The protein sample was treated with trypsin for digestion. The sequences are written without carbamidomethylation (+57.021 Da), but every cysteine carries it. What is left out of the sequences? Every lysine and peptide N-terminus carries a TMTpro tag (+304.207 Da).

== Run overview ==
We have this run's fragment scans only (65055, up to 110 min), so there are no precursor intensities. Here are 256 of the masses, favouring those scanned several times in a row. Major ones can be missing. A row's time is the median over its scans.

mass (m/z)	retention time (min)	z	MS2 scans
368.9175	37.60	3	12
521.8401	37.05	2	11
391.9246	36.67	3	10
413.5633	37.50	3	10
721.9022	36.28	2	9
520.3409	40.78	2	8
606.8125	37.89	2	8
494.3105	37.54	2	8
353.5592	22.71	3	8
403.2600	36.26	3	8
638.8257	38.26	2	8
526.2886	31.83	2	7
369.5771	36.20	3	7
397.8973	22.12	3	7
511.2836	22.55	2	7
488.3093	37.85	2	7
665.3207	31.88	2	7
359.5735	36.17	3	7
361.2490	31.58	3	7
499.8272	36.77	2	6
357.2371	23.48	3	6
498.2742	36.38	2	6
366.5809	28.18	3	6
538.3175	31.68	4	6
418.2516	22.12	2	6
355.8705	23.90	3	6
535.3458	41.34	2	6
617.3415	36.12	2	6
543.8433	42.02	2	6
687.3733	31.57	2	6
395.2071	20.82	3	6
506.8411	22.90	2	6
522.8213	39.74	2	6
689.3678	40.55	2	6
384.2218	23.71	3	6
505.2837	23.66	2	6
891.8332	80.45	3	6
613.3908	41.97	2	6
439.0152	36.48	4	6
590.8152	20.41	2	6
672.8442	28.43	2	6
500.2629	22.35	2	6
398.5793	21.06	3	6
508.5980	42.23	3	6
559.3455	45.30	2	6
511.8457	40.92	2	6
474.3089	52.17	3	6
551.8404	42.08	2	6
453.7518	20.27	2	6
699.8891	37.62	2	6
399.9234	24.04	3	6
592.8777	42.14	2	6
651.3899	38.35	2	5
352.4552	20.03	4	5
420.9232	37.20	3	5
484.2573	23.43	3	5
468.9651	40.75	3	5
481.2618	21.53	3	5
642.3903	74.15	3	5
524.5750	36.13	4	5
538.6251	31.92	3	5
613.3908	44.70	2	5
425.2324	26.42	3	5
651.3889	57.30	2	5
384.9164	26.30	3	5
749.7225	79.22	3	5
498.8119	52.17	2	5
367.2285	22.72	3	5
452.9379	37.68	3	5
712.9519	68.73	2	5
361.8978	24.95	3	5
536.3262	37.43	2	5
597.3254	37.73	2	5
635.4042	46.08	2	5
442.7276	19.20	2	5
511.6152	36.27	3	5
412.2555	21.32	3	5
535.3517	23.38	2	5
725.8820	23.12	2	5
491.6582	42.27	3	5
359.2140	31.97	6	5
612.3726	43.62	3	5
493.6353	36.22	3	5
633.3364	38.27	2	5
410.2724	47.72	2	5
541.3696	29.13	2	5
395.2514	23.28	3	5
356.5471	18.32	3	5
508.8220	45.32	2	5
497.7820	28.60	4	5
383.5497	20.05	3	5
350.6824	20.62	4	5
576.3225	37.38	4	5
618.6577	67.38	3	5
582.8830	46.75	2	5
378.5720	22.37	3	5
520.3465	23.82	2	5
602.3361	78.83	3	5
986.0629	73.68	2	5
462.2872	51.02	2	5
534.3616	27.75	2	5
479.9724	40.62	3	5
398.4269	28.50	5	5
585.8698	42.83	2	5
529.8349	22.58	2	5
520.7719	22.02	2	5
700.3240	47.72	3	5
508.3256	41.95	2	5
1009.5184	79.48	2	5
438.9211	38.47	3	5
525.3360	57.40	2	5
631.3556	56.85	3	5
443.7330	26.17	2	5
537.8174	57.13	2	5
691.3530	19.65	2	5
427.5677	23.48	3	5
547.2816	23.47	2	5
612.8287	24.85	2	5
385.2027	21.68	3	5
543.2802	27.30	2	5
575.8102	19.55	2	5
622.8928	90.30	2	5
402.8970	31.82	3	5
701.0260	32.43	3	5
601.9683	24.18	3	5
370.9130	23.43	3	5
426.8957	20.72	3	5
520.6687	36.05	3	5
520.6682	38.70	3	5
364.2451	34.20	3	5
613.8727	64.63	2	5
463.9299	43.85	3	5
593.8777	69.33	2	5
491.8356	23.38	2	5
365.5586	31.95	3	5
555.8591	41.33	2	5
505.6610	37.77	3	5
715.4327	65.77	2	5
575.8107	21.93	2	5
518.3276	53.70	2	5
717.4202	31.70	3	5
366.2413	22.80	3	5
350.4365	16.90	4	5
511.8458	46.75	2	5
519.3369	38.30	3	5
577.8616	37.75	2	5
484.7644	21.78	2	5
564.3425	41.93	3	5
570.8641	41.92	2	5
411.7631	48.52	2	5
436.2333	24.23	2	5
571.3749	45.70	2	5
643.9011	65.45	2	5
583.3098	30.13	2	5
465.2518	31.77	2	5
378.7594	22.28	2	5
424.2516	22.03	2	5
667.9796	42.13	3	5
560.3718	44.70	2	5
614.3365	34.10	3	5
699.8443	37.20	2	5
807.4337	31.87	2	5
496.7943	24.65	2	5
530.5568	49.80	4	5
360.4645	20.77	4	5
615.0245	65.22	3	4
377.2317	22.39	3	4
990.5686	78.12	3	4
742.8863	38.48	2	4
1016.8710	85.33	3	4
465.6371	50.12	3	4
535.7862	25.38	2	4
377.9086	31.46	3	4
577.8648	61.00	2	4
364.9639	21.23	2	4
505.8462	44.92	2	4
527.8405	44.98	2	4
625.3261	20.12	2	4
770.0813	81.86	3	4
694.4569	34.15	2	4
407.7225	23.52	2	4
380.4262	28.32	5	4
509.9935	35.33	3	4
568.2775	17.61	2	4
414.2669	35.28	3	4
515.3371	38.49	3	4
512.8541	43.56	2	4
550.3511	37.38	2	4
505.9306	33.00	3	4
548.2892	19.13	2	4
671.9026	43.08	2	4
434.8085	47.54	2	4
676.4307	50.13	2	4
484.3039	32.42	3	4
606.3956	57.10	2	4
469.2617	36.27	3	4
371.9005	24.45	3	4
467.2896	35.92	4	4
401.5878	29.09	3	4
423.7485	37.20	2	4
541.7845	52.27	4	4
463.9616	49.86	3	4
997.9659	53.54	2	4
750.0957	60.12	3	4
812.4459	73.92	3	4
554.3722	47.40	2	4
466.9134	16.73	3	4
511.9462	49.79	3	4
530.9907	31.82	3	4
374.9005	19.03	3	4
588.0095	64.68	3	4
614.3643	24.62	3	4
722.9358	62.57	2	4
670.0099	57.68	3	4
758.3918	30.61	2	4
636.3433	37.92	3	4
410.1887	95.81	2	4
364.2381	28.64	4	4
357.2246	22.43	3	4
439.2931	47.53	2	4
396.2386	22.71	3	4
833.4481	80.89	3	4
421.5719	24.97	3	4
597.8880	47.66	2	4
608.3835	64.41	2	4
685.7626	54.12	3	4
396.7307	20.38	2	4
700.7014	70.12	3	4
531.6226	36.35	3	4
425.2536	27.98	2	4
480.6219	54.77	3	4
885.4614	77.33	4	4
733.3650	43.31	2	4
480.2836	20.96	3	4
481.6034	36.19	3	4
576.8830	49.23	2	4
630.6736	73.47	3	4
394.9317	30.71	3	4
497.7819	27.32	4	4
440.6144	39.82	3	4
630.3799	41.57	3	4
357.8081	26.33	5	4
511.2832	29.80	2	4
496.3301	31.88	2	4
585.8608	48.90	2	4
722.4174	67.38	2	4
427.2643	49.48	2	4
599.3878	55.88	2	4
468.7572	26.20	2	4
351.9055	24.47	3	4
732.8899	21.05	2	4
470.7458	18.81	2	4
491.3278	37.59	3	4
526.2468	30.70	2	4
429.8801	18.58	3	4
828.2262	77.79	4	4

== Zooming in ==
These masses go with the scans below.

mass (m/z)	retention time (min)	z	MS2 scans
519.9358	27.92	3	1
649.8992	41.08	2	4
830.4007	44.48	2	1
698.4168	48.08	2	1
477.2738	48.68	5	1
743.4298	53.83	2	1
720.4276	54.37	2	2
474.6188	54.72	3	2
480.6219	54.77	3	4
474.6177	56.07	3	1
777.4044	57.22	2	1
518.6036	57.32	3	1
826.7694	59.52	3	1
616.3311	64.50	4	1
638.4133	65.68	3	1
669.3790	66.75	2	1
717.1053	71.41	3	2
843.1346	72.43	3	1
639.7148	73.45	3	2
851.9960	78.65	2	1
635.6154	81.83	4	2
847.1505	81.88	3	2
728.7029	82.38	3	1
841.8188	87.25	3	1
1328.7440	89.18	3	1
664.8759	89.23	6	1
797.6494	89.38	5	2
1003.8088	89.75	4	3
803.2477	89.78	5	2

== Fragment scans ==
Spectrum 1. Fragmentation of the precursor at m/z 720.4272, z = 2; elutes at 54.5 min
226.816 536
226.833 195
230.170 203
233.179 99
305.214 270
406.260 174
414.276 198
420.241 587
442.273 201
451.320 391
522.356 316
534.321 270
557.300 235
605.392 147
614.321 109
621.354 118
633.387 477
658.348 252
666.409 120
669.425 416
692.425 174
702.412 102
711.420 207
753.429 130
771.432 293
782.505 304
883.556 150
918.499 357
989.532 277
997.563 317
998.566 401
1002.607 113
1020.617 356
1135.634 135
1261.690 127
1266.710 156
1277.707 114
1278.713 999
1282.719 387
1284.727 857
Identified fragments:
- 305.214: intact tag
- 420.241: b1
- 451.320: y1
- 522.356: y2
- 557.300: b2
- 658.348: b3
- 669.425: y3
- 711.420: precursor-H2O++
- 771.432: b4
- 782.505: y4
- 883.556: y5
- 918.499: b5
- 989.532: b6
- 1002.607: y6-H2O
- 1020.617: y6
Proposed peptides:
1) DHTLFAK [99%]

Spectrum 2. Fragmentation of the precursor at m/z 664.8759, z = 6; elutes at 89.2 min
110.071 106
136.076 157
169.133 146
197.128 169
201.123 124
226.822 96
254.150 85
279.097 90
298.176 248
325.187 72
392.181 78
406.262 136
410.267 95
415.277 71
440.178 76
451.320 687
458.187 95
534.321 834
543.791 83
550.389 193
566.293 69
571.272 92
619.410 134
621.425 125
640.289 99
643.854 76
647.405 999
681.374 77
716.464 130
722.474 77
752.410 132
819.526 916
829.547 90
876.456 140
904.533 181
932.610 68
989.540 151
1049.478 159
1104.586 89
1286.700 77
Identified fragments:
- 110.071: imm. H
- 136.076: imm. Y
- 169.133: internal PV-CO
- 197.128: internal PV
- 201.123: internal LS
- 254.150: internal PGV
- 279.097: internal YD
- 298.176: internal LPS
- 325.187: internal PGVA
- 392.181: internal LYD
- 406.262: b1
- 410.267: y5++
- 451.320: y1
- 458.187: internal PSGSE
- 534.321: b2
- 550.389: y2
- 571.272: internal PSGSEL
- 619.410: a3
- 621.425: y3
- 647.405: b3
- 722.474: y4
- 819.526: y5
- 904.533: y15++
- 932.610: y6
- 1104.586: b8
- 1286.700: b10-H2O
Proposed peptides:
1) TQLPSGSELSLYDIAPVTPGVAVDLSHIPTAVK [90%]

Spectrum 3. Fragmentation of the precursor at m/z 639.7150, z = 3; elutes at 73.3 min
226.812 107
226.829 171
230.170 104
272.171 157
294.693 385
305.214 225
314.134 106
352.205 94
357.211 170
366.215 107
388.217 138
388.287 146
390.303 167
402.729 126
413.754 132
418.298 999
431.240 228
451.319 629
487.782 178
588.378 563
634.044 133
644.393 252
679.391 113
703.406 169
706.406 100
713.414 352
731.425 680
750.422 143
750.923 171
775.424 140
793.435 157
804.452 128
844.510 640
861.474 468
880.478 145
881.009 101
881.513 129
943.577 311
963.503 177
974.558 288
Identified fragments:
- 294.693: y2++
- 305.214: intact tag
- 314.134: internal PES
- 352.205: y3++
- 390.303: a1
- 402.729: y4++
- 418.298: b1
- 431.240: y5++
- 451.319: y1
- 487.782: y6++
- 588.378: y2
- 634.044: precursor-NH3+++
- 644.393: b3
- 703.406: y3
- 713.414: b4-H2O
- 731.425: b4
- 750.422: y11++
- 750.923: y11++ 13C
- 804.452: y4
- 844.510: b5
- 861.474: y5
- 943.577: b6
- 974.558: y6
Proposed peptides:
1) LPESLVLGTDHK [99%]

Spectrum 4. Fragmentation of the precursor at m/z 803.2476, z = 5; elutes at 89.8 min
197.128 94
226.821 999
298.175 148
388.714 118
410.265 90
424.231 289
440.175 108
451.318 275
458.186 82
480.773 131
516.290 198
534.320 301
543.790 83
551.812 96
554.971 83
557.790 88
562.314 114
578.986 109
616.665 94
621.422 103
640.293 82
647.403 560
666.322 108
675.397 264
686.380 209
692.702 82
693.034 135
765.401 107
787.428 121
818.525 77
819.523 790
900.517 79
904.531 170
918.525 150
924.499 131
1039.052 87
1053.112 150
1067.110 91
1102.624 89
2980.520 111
Identified fragments: nothing assigned
Proposed peptides: unassigned

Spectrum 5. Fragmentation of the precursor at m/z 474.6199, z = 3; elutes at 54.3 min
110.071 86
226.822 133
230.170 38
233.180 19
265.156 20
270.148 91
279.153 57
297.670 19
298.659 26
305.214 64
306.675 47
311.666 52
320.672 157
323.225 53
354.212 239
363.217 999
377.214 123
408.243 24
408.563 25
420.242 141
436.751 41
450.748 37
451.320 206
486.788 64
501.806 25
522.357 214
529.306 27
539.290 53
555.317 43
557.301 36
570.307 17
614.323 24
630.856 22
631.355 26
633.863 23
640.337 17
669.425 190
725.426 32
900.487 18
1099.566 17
Relative to scan 1, this peptide measures about 18.00 Da lighter. Shared peaks include that scan's b1, b2, y1, y2 and y3. Moved by the same mass: scan 1's b3 to 640.337, b5 to 900.487.
Identified fragments:
- 110.071: imm. H
- 270.148: b2-H2O++
- 279.153: b2++
- 305.214: intact tag
- 311.666: b3-H2O++
- 320.672: b3++
- 377.214: b4++
- 420.242: b1
- 450.748: b5++
- 451.320: y1
- 501.806: y6++
- 522.357: y2
- 529.306: a2
- 539.290: b2-H2O
- 557.301: b2
- 640.337: b3
- 669.425: y3
- 900.487: b5
Proposed peptides:
1) DHT[Dehydrated]LFAK [90%]

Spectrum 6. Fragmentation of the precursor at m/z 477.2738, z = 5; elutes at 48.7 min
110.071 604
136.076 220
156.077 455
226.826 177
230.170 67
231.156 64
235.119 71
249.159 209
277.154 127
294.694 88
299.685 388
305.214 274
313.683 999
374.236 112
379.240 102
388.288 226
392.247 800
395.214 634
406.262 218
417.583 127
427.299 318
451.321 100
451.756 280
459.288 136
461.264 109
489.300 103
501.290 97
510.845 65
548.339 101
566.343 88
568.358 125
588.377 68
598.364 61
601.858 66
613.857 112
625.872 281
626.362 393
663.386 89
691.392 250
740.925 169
Identified fragments:
- 110.071: imm. H
- 136.076: imm. Y
- 156.077: y1
- 235.119: internal PH
- 249.159: internal YI-CO
- 277.154: internal YI
- 294.694: y2++
- 305.214: intact tag
- 313.683: b3++
- 379.240: y4+++
- 392.247: b1
- 395.214: b4++
- 417.583: y5+++
- 451.756: b5++
- 461.264: y6+++
- 489.300: b2
- 501.290: b6++
- 510.845: y3++
- 548.339: internal DK
- 568.358: y4++
- 588.377: y2
- 598.364: a3
- 625.872: y5++
- 626.362: b3
- 691.392: y6++
- 740.925: y7++
Proposed peptides:
1) SPHYIVMN[Deamidated]DKKH [99%]

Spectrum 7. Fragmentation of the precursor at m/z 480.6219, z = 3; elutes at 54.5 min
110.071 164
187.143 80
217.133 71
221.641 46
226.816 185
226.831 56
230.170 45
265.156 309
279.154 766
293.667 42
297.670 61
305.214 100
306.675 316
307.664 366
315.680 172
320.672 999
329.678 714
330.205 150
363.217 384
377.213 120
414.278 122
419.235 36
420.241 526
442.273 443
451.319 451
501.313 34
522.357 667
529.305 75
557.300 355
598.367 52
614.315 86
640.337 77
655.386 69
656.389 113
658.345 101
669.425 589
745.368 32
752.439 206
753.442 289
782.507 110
The same neutral mass as scan 1, in a different charge state and at about the same time. The peaks in common include scan 1's b1, b2, b3, y1, y2, y3 and y4.
Identified fragments:
- 110.071: imm. H
- 279.154: b2++
- 305.214: intact tag
- 320.672: b3-H2O++
- 329.678: b3++
- 377.213: b4-H2O++
- 420.241: b1
- 451.319: y1
- 522.357: y2
- 529.305: a2
- 557.300: b2
- 640.337: b3-H2O
- 658.345: b3
- 669.425: y3
- 782.507: y4
Proposed peptides:
1) DHTLFAK [99%]

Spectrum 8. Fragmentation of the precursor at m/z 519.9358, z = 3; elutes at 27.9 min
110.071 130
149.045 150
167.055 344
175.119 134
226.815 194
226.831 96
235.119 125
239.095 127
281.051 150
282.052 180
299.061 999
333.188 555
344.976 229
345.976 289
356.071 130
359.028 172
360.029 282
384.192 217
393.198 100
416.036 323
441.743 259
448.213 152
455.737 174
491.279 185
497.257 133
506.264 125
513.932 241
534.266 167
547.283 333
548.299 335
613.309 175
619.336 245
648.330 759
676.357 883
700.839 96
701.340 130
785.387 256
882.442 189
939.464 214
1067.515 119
Identified fragments:
- 110.071: imm. H
- 175.119: y1
- 235.119: internal PH
- 333.188: y3
- 384.192: y7-H2O++
- 393.198: y7++
- 448.213: y4
- 455.737: b7++
- 491.279: b2
- 497.257: b8-H2O++
- 506.264: b8++
- 513.932: precursor-H2O+++
- 534.266: y11++
- 547.283: y5
- 548.299: b3
- 613.309: b10++
- 619.336: b4
- 648.330: y6
- 676.357: b5
- 785.387: y7
- 882.442: y8
- 939.464: y9
- 1067.515: y11
Proposed peptides:
1) ADGAGPHTVDASR [99%]

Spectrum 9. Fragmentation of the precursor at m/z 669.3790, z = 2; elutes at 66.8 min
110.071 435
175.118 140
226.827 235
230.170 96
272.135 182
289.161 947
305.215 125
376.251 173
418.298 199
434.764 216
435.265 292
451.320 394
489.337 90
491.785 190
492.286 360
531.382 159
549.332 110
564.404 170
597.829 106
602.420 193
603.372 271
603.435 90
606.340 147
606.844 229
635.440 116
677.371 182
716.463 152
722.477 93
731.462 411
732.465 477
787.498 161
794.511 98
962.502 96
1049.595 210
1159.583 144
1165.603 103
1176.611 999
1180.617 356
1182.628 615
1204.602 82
Identified fragments:
- 175.118: y1
- 272.135: y2-NH3
- 289.161: y2
- 305.215: intact tag
- 376.251: b1
- 489.337: b2
- 603.372: b3
- 716.463: b4
- 787.498: b5
- 962.502: y8
- 1049.595: b7
Proposed peptides:
1) ALNIAFDNR [99%]
Further peaks fit a co-eluting peptide: LLAEHNLDASAIK (3+, m/z 668.40): y1 451.320, b2 531.382, y2 564.404, b3 602.420, y3 635.440, y4 722.477, b4 731.462

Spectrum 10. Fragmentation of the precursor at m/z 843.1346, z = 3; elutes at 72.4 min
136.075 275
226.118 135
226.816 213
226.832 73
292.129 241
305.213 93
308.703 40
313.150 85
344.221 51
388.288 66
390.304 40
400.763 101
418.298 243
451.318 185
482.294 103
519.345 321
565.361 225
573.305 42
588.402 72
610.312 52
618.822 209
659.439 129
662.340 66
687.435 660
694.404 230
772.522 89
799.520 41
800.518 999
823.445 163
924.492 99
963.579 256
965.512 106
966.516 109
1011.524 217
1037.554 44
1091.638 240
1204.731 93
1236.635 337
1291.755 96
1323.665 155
Identified fragments:
- 136.075: imm. Y
- 226.118: internal PQ
- 292.129: internal YQ
- 305.213: intact tag
- 313.150: internal SPQ
- 390.304: a1
- 418.298: b1
- 451.318: y1
- 519.345: b2
- 565.361: y2
- 573.305: internal PAIYQ
- 588.402: a3
- 610.312: y8-NH3++
- 618.822: y8++
- 659.439: a4
- 662.340: y9++
- 687.435: b4
- 694.404: y3
- 772.522: a5
- 800.518: b5
- 823.445: y4
- 924.492: y5
- 963.579: b6
- 1011.524: y6
- 1091.638: b7
- 1204.731: b8
- 1236.635: y8
- 1291.755: b9
- 1323.665: y9
Proposed peptides:
1) ITPAIYQISPQSTEENK [99%]

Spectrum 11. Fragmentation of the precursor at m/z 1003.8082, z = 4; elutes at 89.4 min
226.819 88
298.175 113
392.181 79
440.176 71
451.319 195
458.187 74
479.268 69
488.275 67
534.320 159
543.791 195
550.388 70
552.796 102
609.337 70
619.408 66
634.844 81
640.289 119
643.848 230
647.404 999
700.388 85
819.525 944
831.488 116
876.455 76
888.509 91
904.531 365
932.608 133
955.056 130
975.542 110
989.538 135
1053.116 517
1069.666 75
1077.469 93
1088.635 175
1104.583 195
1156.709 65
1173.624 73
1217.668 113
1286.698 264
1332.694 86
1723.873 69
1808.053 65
Against scan 2, the neutral mass is about 27.99 Da heavier. The peaks in common include scan 2's b2, b3, b8, y1, y2, y5, y6 and y15++.
Identified fragments:
- 298.175: internal LPS
- 392.181: internal S[Formyl]LY
- 451.319: y1
- 458.187: internal PSGSE
- 534.320: b2
- 550.388: y2
- 619.408: a3
- 647.404: b3
- 819.525: y5
- 831.488: b5
- 888.509: b6
- 904.531: y15++
- 932.608: y6
- 955.056: y16++
- 975.542: b7
- 1053.116: y18++
- 1069.666: y7
- 1088.635: y19++
- 1104.583: b8
- 1156.709: y8
- 1217.668: b9
- 1332.694: b10
- 1723.873: b13
- 1808.053: y15
Proposed peptides:
1) TQLPSGSELS[Formyl]LYDIAPVTPGVAVDLSHIPTAVK [90%]

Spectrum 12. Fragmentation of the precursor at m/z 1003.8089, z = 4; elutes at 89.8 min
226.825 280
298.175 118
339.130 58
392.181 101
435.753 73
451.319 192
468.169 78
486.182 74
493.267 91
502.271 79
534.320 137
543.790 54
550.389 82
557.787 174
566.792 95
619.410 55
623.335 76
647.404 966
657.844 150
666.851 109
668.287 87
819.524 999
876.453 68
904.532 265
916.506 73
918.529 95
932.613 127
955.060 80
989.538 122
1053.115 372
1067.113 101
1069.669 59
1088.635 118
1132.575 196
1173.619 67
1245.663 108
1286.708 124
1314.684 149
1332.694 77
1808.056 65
Identified fragments:
- 298.175: internal PVT
- 392.181: internal LYD
- 451.319: y1
- 486.182: internal PS[Formyl]GSE
- 534.320: b2
- 550.389: y2
- 619.410: a3
- 647.404: b3
- 819.524: y5
- 904.532: y15++
- 916.506: b6
- 932.613: y6
- 955.060: y16++
- 1053.115: y18++
- 1069.669: y7
- 1088.635: y19++
- 1132.575: b8
- 1245.663: b9
- 1314.684: b10-H2O
- 1332.694: b10
- 1808.056: y15
Proposed peptides:
1) TQLPS[Formyl]GSELSLYDIAPVTPGVAVDLSHIPTAVK [35%]
2) something unlisted [65%]

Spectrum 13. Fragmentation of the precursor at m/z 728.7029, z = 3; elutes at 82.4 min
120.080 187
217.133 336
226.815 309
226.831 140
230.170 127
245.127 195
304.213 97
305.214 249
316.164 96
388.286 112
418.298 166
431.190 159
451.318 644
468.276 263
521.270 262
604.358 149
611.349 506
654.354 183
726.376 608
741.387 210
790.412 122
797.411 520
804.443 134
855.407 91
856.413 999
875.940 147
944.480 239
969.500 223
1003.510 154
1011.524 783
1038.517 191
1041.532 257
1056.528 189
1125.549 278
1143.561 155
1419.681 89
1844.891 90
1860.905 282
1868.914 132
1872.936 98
Identified fragments:
- 120.080: imm. F
- 217.133: internal PF-CO
- 245.127: internal PF
- 305.214: intact tag
- 316.164: internal PFA
- 431.190: internal PFAD
- 451.318: y1
- 468.276: b1
- 521.270: y6++
- 611.349: y2
- 654.354: b2
- 726.376: y3
- 741.387: b3
- 797.411: y4
- 856.413: b4
- 944.480: y5
- 969.500: b5
- 1038.517: b6-H2O
- 1041.532: y6
- 1056.528: b6
- 1125.549: b7-H2O
- 1143.561: b7
Proposed peptides:
1) YWSDLSSPFADCK [99%]

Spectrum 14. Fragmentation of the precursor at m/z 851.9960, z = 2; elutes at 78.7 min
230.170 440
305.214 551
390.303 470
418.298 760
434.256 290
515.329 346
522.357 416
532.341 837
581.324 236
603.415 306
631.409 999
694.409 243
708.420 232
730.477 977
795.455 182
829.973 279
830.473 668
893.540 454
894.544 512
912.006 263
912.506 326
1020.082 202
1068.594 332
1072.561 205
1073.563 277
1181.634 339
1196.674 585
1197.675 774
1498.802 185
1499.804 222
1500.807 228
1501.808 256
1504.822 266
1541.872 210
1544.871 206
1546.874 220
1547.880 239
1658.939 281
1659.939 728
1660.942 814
Identified fragments:
- 305.214: intact tag
- 434.256: b1
- 522.357: y2
- 581.324: b2
- 694.409: b3
- 708.420: y4
- 795.455: b4
- 1181.634: b8
Proposed peptides:
1) EFLTSIADAK [90%]
Further peaks fit a co-eluting peptide: INVVYPGKGEELEILNR (3+, m/z 851.16): y4 515.329, b2 532.341, b3 631.409, b4 730.477, b5 893.540, y9 1072.561, y12 1658.939

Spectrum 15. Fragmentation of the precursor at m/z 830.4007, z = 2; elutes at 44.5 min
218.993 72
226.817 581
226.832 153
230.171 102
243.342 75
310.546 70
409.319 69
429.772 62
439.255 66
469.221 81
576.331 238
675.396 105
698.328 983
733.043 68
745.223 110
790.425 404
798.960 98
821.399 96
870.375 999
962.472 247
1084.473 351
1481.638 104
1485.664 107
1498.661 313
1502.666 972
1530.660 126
Identified fragments: nothing assigned
Proposed peptides: unknown

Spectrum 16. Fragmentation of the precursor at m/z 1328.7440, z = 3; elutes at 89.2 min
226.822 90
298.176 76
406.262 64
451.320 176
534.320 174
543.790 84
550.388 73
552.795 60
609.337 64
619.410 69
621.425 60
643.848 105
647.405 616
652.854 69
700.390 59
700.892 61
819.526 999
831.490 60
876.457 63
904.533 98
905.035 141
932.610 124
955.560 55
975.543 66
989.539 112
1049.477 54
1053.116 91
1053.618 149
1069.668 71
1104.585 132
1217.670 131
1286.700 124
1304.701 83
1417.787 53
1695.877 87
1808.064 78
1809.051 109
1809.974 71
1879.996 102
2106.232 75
Same neutral mass as scan 2, in a different charge state and at about the same time. The peaks in common include scan 2's b3, b8, y1, y2, y3, y5, y6 and y15++.
Identified fragments:
- 298.176: internal LPS
- 406.262: b1
- 451.320: y1
- 534.320: b2
- 550.388: y2
- 619.410: a3
- 621.425: y3
- 647.405: b3
- 819.526: y5
- 831.490: b5
- 904.533: y15++
- 905.035: y15++ 13C
- 932.610: y6
- 975.543: b7
- 1053.116: y18++
- 1053.618: y18++ 13C
- 1069.668: y7
- 1104.585: b8
- 1217.670: b9
- 1286.700: b10-H2O
- 1304.701: b10
- 1417.787: b11
- 1695.877: b13
- 1808.064: y15
- 1879.996: b15
Proposed peptides:
1) TQLPSGSELSLYDIAPVTPGVAVDLSHIPTAVK [99%]

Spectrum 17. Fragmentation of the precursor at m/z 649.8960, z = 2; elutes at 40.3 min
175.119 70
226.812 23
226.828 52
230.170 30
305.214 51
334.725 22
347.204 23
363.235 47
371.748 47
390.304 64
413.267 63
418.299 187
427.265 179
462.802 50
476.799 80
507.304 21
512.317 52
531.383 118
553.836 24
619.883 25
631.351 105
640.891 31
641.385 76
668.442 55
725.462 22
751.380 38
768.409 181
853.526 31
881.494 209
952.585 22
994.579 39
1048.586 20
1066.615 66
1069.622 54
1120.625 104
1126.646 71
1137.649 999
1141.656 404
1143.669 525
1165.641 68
Identified fragments:
- 175.119: y1
- 305.214: intact tag
- 347.204: y3
- 363.235: b4++
- 390.304: a1
- 418.299: b1
- 427.265: b5++
- 476.799: b6++
- 512.317: b7++
- 531.383: b2
- 553.836: b8-H2O++
- 631.351: y6
- 640.891: precursor-H2O++
- 641.385: precursor-NH3++
- 668.442: b3
- 725.462: b4
- 751.380: y7-NH3
- 768.409: y7
- 853.526: b5
- 881.494: y8
- 952.585: b6
Proposed peptides:
1) LIHGQVATR [99%]

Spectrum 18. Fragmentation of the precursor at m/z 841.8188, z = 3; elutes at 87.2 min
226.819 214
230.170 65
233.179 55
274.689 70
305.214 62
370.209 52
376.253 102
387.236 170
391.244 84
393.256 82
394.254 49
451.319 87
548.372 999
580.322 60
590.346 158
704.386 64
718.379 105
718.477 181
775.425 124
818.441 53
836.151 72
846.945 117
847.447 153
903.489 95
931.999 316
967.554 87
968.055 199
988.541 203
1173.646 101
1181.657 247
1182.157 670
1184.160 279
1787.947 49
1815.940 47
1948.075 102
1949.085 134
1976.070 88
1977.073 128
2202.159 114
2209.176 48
Identified fragments:
- 274.689: y2++
- 305.214: intact tag
- 376.253: b1
- 451.319: y1
- 548.372: y2
- 580.322: b8++
- 590.346: b3
- 704.386: b4
- 718.379: b10++
- 718.477: y4
- 775.425: b5
- 818.441: b12++
- 846.945: b13++
- 847.447: b13++ 13C
- 903.489: b14++
- 931.999: b15++
- 967.554: y15++
- 968.055: y15++ 13C
- 988.541: b16++
- 1787.947: b14-H2O
- 1948.075: a16
- 1949.085: a16 13C
- 1976.070: b16
- 1977.073: b16 13C
Proposed peptides:
1) AVDNALRDFELSGIGLPK [99%]

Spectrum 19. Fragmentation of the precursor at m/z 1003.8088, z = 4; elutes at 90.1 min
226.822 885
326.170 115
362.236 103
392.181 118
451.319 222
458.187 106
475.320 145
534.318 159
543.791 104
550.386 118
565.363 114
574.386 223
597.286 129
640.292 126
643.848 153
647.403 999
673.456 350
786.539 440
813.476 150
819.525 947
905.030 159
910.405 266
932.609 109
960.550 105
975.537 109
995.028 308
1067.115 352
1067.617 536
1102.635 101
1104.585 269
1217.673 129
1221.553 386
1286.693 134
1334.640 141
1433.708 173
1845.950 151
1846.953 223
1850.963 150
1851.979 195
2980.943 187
Identified fragments:
- 392.181: internal LYD
- 451.319: y1
- 458.187: internal PSGSE
- 534.318: b2
- 550.386: y2
- 647.403: b3
- 813.476: b5-H2O
- 819.525: y5
- 932.609: y6
- 960.550: y16-NH3++
- 975.537: b7
- 1067.115: y18++
- 1067.617: y18++ 13C
- 1102.635: y19++
- 1104.585: b8
- 1217.673: b9
- 1286.693: b10-H2O
Proposed peptides:
1) TQLPSGSELSLYDIAPVTPGVAVDLS[Formyl]HIPTAVK [20%]
2) TQLPSGSELSLYDIAPVT[Formyl]PGVAVDLSHIPTAVK [15%]
3) something unlisted [65%]
The site of the modification is ambiguous.

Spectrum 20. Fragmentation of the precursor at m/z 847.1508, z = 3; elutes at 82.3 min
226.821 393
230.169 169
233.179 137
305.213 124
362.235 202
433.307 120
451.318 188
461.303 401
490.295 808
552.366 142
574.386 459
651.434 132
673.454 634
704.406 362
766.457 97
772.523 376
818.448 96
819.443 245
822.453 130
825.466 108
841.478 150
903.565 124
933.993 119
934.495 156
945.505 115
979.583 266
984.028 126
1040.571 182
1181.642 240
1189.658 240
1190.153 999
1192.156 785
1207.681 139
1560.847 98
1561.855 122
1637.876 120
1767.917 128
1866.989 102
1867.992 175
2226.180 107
Identified fragments:
- 305.213: intact tag
- 362.235: b1
- 433.307: a2
- 451.318: y1
- 461.303: b2
- 490.295: y6++
- 552.366: y2
- 574.386: b3
- 651.434: y3
- 673.454: b4
- 704.406: y10++
- 766.457: y4
- 772.523: b5
- 841.478: precursor-NH3+++
- 903.565: b6
- 933.993: y14++
- 934.495: y14++ 13C
- 979.583: y6
- 1207.681: y8
- 1560.847: b12
- 1561.855: b12 13C
- 1767.917: y13
- 1866.989: y14
- 1867.992: y14 13C
Proposed peptides:
1) GVLVVMNDTVLDGRDVTK [99%]

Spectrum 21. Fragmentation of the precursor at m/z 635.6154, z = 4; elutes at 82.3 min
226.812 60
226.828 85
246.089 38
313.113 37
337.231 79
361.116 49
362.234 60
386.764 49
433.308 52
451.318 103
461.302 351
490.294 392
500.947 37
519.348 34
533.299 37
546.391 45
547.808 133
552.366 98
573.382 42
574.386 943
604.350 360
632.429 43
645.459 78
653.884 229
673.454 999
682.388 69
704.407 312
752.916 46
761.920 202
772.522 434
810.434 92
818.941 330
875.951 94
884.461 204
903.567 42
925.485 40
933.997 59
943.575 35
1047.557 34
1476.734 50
The same neutral mass as scan 20, at another charge and at about the same time. Recurring here: scan 20's b4, b5, b6, y1, y2, y6++, y10++ and y14++.
Identified fragments:
- 246.089: internal MN
- 361.116: internal MND
- 362.234: b1
- 433.308: a2
- 451.318: y1
- 461.302: b2
- 490.294: y6++
- 546.391: a3
- 547.808: y7++
- 552.366: y2
- 574.386: b3
- 604.350: y8++
- 645.459: a4
- 653.884: y9++
- 673.454: b4
- 704.407: y10++
- 752.916: y11-H2O++
- 761.920: y11++
- 772.522: b5
- 810.434: y12-NH3++
- 818.941: y12++
- 875.951: y13-NH3++
- 884.461: y13++
- 903.567: b6
- 925.485: y14-NH3++
- 933.997: y14++
Proposed peptides:
1) GVLVVMNDTVLDGRDVTK [99%]

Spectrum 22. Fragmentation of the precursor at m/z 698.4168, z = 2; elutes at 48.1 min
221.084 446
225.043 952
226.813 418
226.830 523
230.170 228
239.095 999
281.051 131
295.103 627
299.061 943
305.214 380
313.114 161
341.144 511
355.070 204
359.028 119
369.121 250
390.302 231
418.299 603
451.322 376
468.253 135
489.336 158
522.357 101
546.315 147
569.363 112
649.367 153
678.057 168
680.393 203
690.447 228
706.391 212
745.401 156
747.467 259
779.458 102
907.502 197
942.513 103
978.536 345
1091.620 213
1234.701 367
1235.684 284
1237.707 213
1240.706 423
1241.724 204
Identified fragments:
- 305.214: intact tag
- 390.302: a1
- 418.299: b1
- 451.322: y1
- 489.336: b2
- 522.357: y2
- 649.367: b3
- 690.447: y4
- 706.391: b4
- 747.467: y5
- 907.502: y6
- 978.536: y7
Proposed peptides:
1) IACGPAAK [99%]

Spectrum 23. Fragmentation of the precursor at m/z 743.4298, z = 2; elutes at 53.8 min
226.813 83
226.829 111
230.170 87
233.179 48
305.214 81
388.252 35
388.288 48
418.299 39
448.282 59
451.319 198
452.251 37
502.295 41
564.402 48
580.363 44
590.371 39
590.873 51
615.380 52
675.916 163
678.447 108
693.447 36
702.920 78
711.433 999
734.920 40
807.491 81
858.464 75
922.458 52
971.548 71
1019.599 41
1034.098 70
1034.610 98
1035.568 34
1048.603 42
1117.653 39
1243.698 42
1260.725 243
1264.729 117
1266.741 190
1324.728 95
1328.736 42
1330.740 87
Identified fragments:
- 305.214: intact tag
- 451.319: y1
- 452.251: b1
- 502.295: b2-CH4SO
- 564.402: y2
- 615.380: b3-CH4SO
- 678.447: y3
- 711.433: precursor-CH4SO++
- 734.920: precursor-NH3++
- 807.491: y4
- 858.464: b5-CH4SO
- 922.458: b5
- 971.548: b6-CH4SO
- 1034.610: y6
Proposed peptides:
1) M[Oxidation]NIENLK [95%]

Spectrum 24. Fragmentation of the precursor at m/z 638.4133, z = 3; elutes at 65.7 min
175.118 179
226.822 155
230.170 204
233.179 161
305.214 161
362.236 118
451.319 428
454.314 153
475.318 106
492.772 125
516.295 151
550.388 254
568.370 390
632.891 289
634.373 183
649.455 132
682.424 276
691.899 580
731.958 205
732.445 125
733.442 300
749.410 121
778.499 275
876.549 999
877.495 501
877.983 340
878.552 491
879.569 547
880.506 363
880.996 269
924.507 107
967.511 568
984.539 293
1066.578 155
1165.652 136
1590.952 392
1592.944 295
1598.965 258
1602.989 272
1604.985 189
Identified fragments:
- 305.214: intact tag
- 362.236: b1
- 451.319: y1
- 454.314: b3++
- 475.318: b2
- 550.388: y2
- 568.370: b5++
- 632.891: b6++
- 649.455: y3
- 682.424: b7++
- 731.958: b8++
- 778.499: y4
Proposed peptides:
1) GIKIDEVVK [99%]
Further peaks fit a co-eluting peptide: LDTVVVPTNRPMIR (3+, m/z 639.04): y1 175.118, y4 516.295, b3 634.373, b4 733.442, y8 984.539

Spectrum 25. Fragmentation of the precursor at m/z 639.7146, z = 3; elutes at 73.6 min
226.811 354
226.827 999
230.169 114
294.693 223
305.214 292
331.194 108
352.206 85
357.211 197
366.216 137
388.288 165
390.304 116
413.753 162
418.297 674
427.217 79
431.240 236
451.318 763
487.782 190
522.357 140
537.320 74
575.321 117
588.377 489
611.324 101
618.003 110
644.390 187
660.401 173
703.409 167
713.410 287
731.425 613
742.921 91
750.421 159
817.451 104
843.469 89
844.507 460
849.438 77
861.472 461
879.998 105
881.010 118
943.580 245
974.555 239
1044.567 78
The same precursor as scan 3 and at about the same time. Shared peaks include that scan's y2++, y3, y3++, y5, y5++, y6, y6++ and y11++.
Identified fragments:
- 294.693: y2++
- 305.214: intact tag
- 352.206: y3++
- 390.304: a1
- 418.297: b1
- 427.217: internal PESL
- 431.240: y5++
- 451.318: y1
- 487.782: y6++
- 537.320: y7++
- 588.377: y2
- 644.390: b3
- 703.409: y3
- 713.410: b4-H2O
- 731.425: b4
- 750.421: y11++
- 843.469: y5-H2O
- 844.507: b5
- 861.472: y5
- 943.580: b6
- 974.555: y6
Proposed peptides:
1) LPESLVLGTDHK [99%]

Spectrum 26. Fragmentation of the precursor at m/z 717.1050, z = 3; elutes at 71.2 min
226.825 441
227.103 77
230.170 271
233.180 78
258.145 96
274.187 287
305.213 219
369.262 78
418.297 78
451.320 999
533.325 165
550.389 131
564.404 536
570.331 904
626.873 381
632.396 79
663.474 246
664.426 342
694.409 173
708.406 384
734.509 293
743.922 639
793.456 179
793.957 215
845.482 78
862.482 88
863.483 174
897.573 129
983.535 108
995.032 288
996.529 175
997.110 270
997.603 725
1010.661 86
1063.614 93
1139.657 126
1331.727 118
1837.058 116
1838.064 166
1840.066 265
Identified fragments:
- 305.213: intact tag
- 369.262: b1++
- 451.320: y1
- 564.404: y2
- 570.331: b5++
- 626.873: b6++
- 663.474: y3
- 708.406: b7++
- 734.509: y4
- 743.922: b8++
- 793.456: b9++
- 793.957: b9++ 13C
- 897.573: y5
- 1010.661: y6
- 1139.657: b5
Proposed peptides:
1) KQ[Deamidated]TGDLYAVLK [95%]

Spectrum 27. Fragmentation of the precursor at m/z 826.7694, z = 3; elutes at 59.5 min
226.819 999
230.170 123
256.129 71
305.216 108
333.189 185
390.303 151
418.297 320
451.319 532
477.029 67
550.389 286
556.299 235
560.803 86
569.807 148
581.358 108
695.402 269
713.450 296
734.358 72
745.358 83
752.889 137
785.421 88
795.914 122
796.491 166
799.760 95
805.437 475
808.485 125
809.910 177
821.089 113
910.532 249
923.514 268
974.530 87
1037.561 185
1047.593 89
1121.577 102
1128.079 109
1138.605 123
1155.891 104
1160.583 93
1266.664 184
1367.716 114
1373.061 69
Identified fragments:
- 305.216: intact tag
- 390.303: a1
- 418.297: b1
- 451.319: y1
- 550.389: y2
- 556.299: y6++
- 581.358: b2
- 695.402: b3
- 713.450: y3
- 752.889: b10++
- 796.491: y4-CH4SO
- 805.437: precursor-CH4SO+++
- 808.485: b4
- 809.910: b11++
- 821.089: precursor-NH3+++
- 910.532: y5-CH4SO
- 923.514: b5
- 974.530: y5
- 1037.561: b6
- 1047.593: y6-CH4SO
- 1121.577: b7-NH3
- 1138.605: b7
- 1266.664: b8
- 1367.716: b9
Proposed peptides:
1) IYNLDNTQTHNM[Oxidation]YVK [99%]

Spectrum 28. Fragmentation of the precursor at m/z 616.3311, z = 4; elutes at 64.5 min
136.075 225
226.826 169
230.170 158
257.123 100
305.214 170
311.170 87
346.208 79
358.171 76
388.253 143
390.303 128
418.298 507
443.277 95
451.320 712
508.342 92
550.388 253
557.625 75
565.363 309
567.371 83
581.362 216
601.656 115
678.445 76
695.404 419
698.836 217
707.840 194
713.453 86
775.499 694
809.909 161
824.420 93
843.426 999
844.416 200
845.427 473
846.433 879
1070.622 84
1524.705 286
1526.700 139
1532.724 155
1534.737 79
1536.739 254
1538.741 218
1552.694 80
Against scan 27, this peptide measures about 15.99 Da lighter. Recurring here: scan 27's b1, b2, b3, b11++, y1, y2 and y3.
Identified fragments:
- 136.075: imm. Y
- 305.214: intact tag
- 390.303: a1
- 418.298: b1
- 451.320: y1
- 550.388: y2
- 581.362: b2
- 695.404: b3
- 713.453: y3
- 809.909: b11++
Proposed peptides:
1) IYNLDNTQTHNMYVK [99%]

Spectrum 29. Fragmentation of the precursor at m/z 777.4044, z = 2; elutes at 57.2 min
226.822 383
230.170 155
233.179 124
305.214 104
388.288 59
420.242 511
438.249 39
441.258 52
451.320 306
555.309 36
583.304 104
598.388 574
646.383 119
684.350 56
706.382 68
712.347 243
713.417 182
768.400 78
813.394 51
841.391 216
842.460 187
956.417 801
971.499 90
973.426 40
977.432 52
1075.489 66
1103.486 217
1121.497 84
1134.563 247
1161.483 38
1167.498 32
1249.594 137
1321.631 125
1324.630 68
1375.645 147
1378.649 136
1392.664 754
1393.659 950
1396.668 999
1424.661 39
Identified fragments:
- 305.214: intact tag
- 420.242: b1
- 451.320: y1
- 555.309: a2
- 583.304: b2
- 598.388: y2
- 684.350: a3
- 712.347: b3
- 713.417: y3
- 768.400: precursor-H2O++
- 813.394: a4
- 841.391: b4
- 842.460: y4
- 956.417: b5
- 971.499: y5
- 1075.489: a6
- 1103.486: b6
- 1134.563: y6
Proposed peptides:
1) DYEEDFK [99%]

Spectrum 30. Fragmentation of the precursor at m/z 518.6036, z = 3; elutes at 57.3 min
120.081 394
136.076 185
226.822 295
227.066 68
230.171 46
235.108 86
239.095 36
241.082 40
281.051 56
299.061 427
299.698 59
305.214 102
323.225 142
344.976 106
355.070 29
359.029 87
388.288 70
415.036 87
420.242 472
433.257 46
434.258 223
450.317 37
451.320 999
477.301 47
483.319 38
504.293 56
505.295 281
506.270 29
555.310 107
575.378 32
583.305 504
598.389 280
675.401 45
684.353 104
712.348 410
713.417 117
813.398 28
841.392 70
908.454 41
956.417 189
Same neutral mass as scan 29, in a different charge state and at about the same time. Recurring here: scan 29's b1, b2, b3, b4, b5, y1, y2 and y3.
Identified fragments:
- 120.081: imm. F
- 136.076: imm. Y
- 299.698: y2++
- 305.214: intact tag
- 420.242: b1
- 451.320: y1
- 555.310: a2
- 583.305: b2
- 598.389: y2
- 684.353: a3
- 712.348: b3
- 713.417: y3
- 813.398: a4
- 841.392: b4
- 956.417: b5
Proposed peptides:
1) DYEEDFK [99%]

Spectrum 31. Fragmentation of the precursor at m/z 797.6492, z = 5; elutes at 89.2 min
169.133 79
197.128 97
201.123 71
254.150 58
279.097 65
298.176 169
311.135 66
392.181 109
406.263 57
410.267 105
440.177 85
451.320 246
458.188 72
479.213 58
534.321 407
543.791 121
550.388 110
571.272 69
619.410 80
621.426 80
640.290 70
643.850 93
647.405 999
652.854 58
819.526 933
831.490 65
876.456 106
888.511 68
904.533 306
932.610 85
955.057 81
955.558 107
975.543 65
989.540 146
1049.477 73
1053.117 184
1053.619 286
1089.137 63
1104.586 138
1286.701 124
Same neutral mass as scan 16, in a different charge state and at about the same time. Recurring here: that scan's b8, y1, y2, y3, y5, y6, y15++ and y18++.
Identified fragments:
- 169.133: internal PV-CO
- 197.128: internal PV
- 201.123: internal LS
- 254.150: internal PGV
- 279.097: internal YD
- 298.176: internal LPS
- 392.181: internal LYD
- 406.263: b1
- 410.267: y5++
- 451.320: y1
- 458.188: internal PSGSE
- 479.213: internal SLYD
- 534.321: b2
- 550.388: y2
- 571.272: internal PSGSEL
- 619.410: a3
- 621.426: y3
- 647.405: b3
- 819.526: y5
- 831.490: b5
- 888.511: b6
- 904.533: y15++
- 932.610: y6
- 955.057: y16++
- 955.558: y16++ 13C
- 975.543: b7
- 1053.117: y18++
- 1053.619: y18++ 13C
- 1104.586: b8
- 1286.701: b10-H2O
Proposed peptides:
1) TQLPSGSELSLYDIAPVTPGVAVDLSHIPTAVK [90%]

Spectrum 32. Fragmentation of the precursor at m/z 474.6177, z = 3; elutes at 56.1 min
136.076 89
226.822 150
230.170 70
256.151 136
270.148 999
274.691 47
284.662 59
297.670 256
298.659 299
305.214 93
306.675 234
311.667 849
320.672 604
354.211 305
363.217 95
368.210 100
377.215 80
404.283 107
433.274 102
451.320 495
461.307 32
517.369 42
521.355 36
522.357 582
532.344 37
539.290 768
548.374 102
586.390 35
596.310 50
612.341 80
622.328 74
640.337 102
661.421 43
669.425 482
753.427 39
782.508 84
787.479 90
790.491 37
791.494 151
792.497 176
Same precursor as scan 5, but 2 min later. A modification may sit on another residue here, which would move the fragments between the two sites. Shared peaks include that scan's b3, b3++, b4++, y1, y2 and y3.
Identified fragments:
- 270.148: b2++
- 305.214: intact tag
- 311.667: b3-H2O++
- 320.672: b3++
- 368.210: b4-H2O++
- 377.215: b4++
- 433.274: y5-H2O++
- 451.320: y1
- 522.357: y2
- 539.290: b2
- 612.341: a3
- 622.328: b3-H2O
- 640.337: b3
- 669.425: y3
- 753.427: b4
- 782.508: y4
Proposed peptides:
1) D[Dehydrated]HTLFAK [90%]

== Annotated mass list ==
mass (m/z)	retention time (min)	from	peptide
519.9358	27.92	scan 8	ADGAGPHTVDASR
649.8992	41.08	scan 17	LIHGQVATR
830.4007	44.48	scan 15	unknown
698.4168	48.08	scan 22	IACGPAAK
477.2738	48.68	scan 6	SPHYIVMN[Deamidated]DKKH
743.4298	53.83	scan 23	M[Oxidation]NIENLK
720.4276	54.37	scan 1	DHTLFAK
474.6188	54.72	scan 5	DHT[Dehydrated]LFAK
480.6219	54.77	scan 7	DHTLFAK
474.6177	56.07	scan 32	D[Dehydrated]HTLFAK
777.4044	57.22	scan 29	DYEEDFK
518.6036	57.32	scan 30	DYEEDFK
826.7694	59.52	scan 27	IYNLDNTQTHNM[Oxidation]YVK
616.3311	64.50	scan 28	IYNLDNTQTHNMYVK
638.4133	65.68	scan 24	GIKIDEVVK
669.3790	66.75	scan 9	ALNIAFDNR
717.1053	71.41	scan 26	KQ[Deamidated]TGDLYAVLK
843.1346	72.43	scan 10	ITPAIYQISPQSTEENK
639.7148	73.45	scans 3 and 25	LPESLVLGTDHK
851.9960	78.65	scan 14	EFLTSIADAK
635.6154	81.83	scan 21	GVLVVMNDTVLDGRDVTK
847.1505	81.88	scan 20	GVLVVMNDTVLDGRDVTK
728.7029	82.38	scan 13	YWSDLSSPFADCK
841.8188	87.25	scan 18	AVDNALRDFELSGIGLPK
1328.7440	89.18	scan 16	TQLPSGSELSLYDIAPVTPGVAVDLSHIPTAVK
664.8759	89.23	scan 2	TQLPSGSELSLYDIAPVTPGVAVDLSHIPTAVK
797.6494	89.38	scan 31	TQLPSGSELSLYDIAPVTPGVAVDLSHIPTAVK
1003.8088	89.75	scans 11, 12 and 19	TQLPSGSELS[Formyl]LYDIAPVTPGVAVDLSHIPTAVK
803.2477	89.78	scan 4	unknown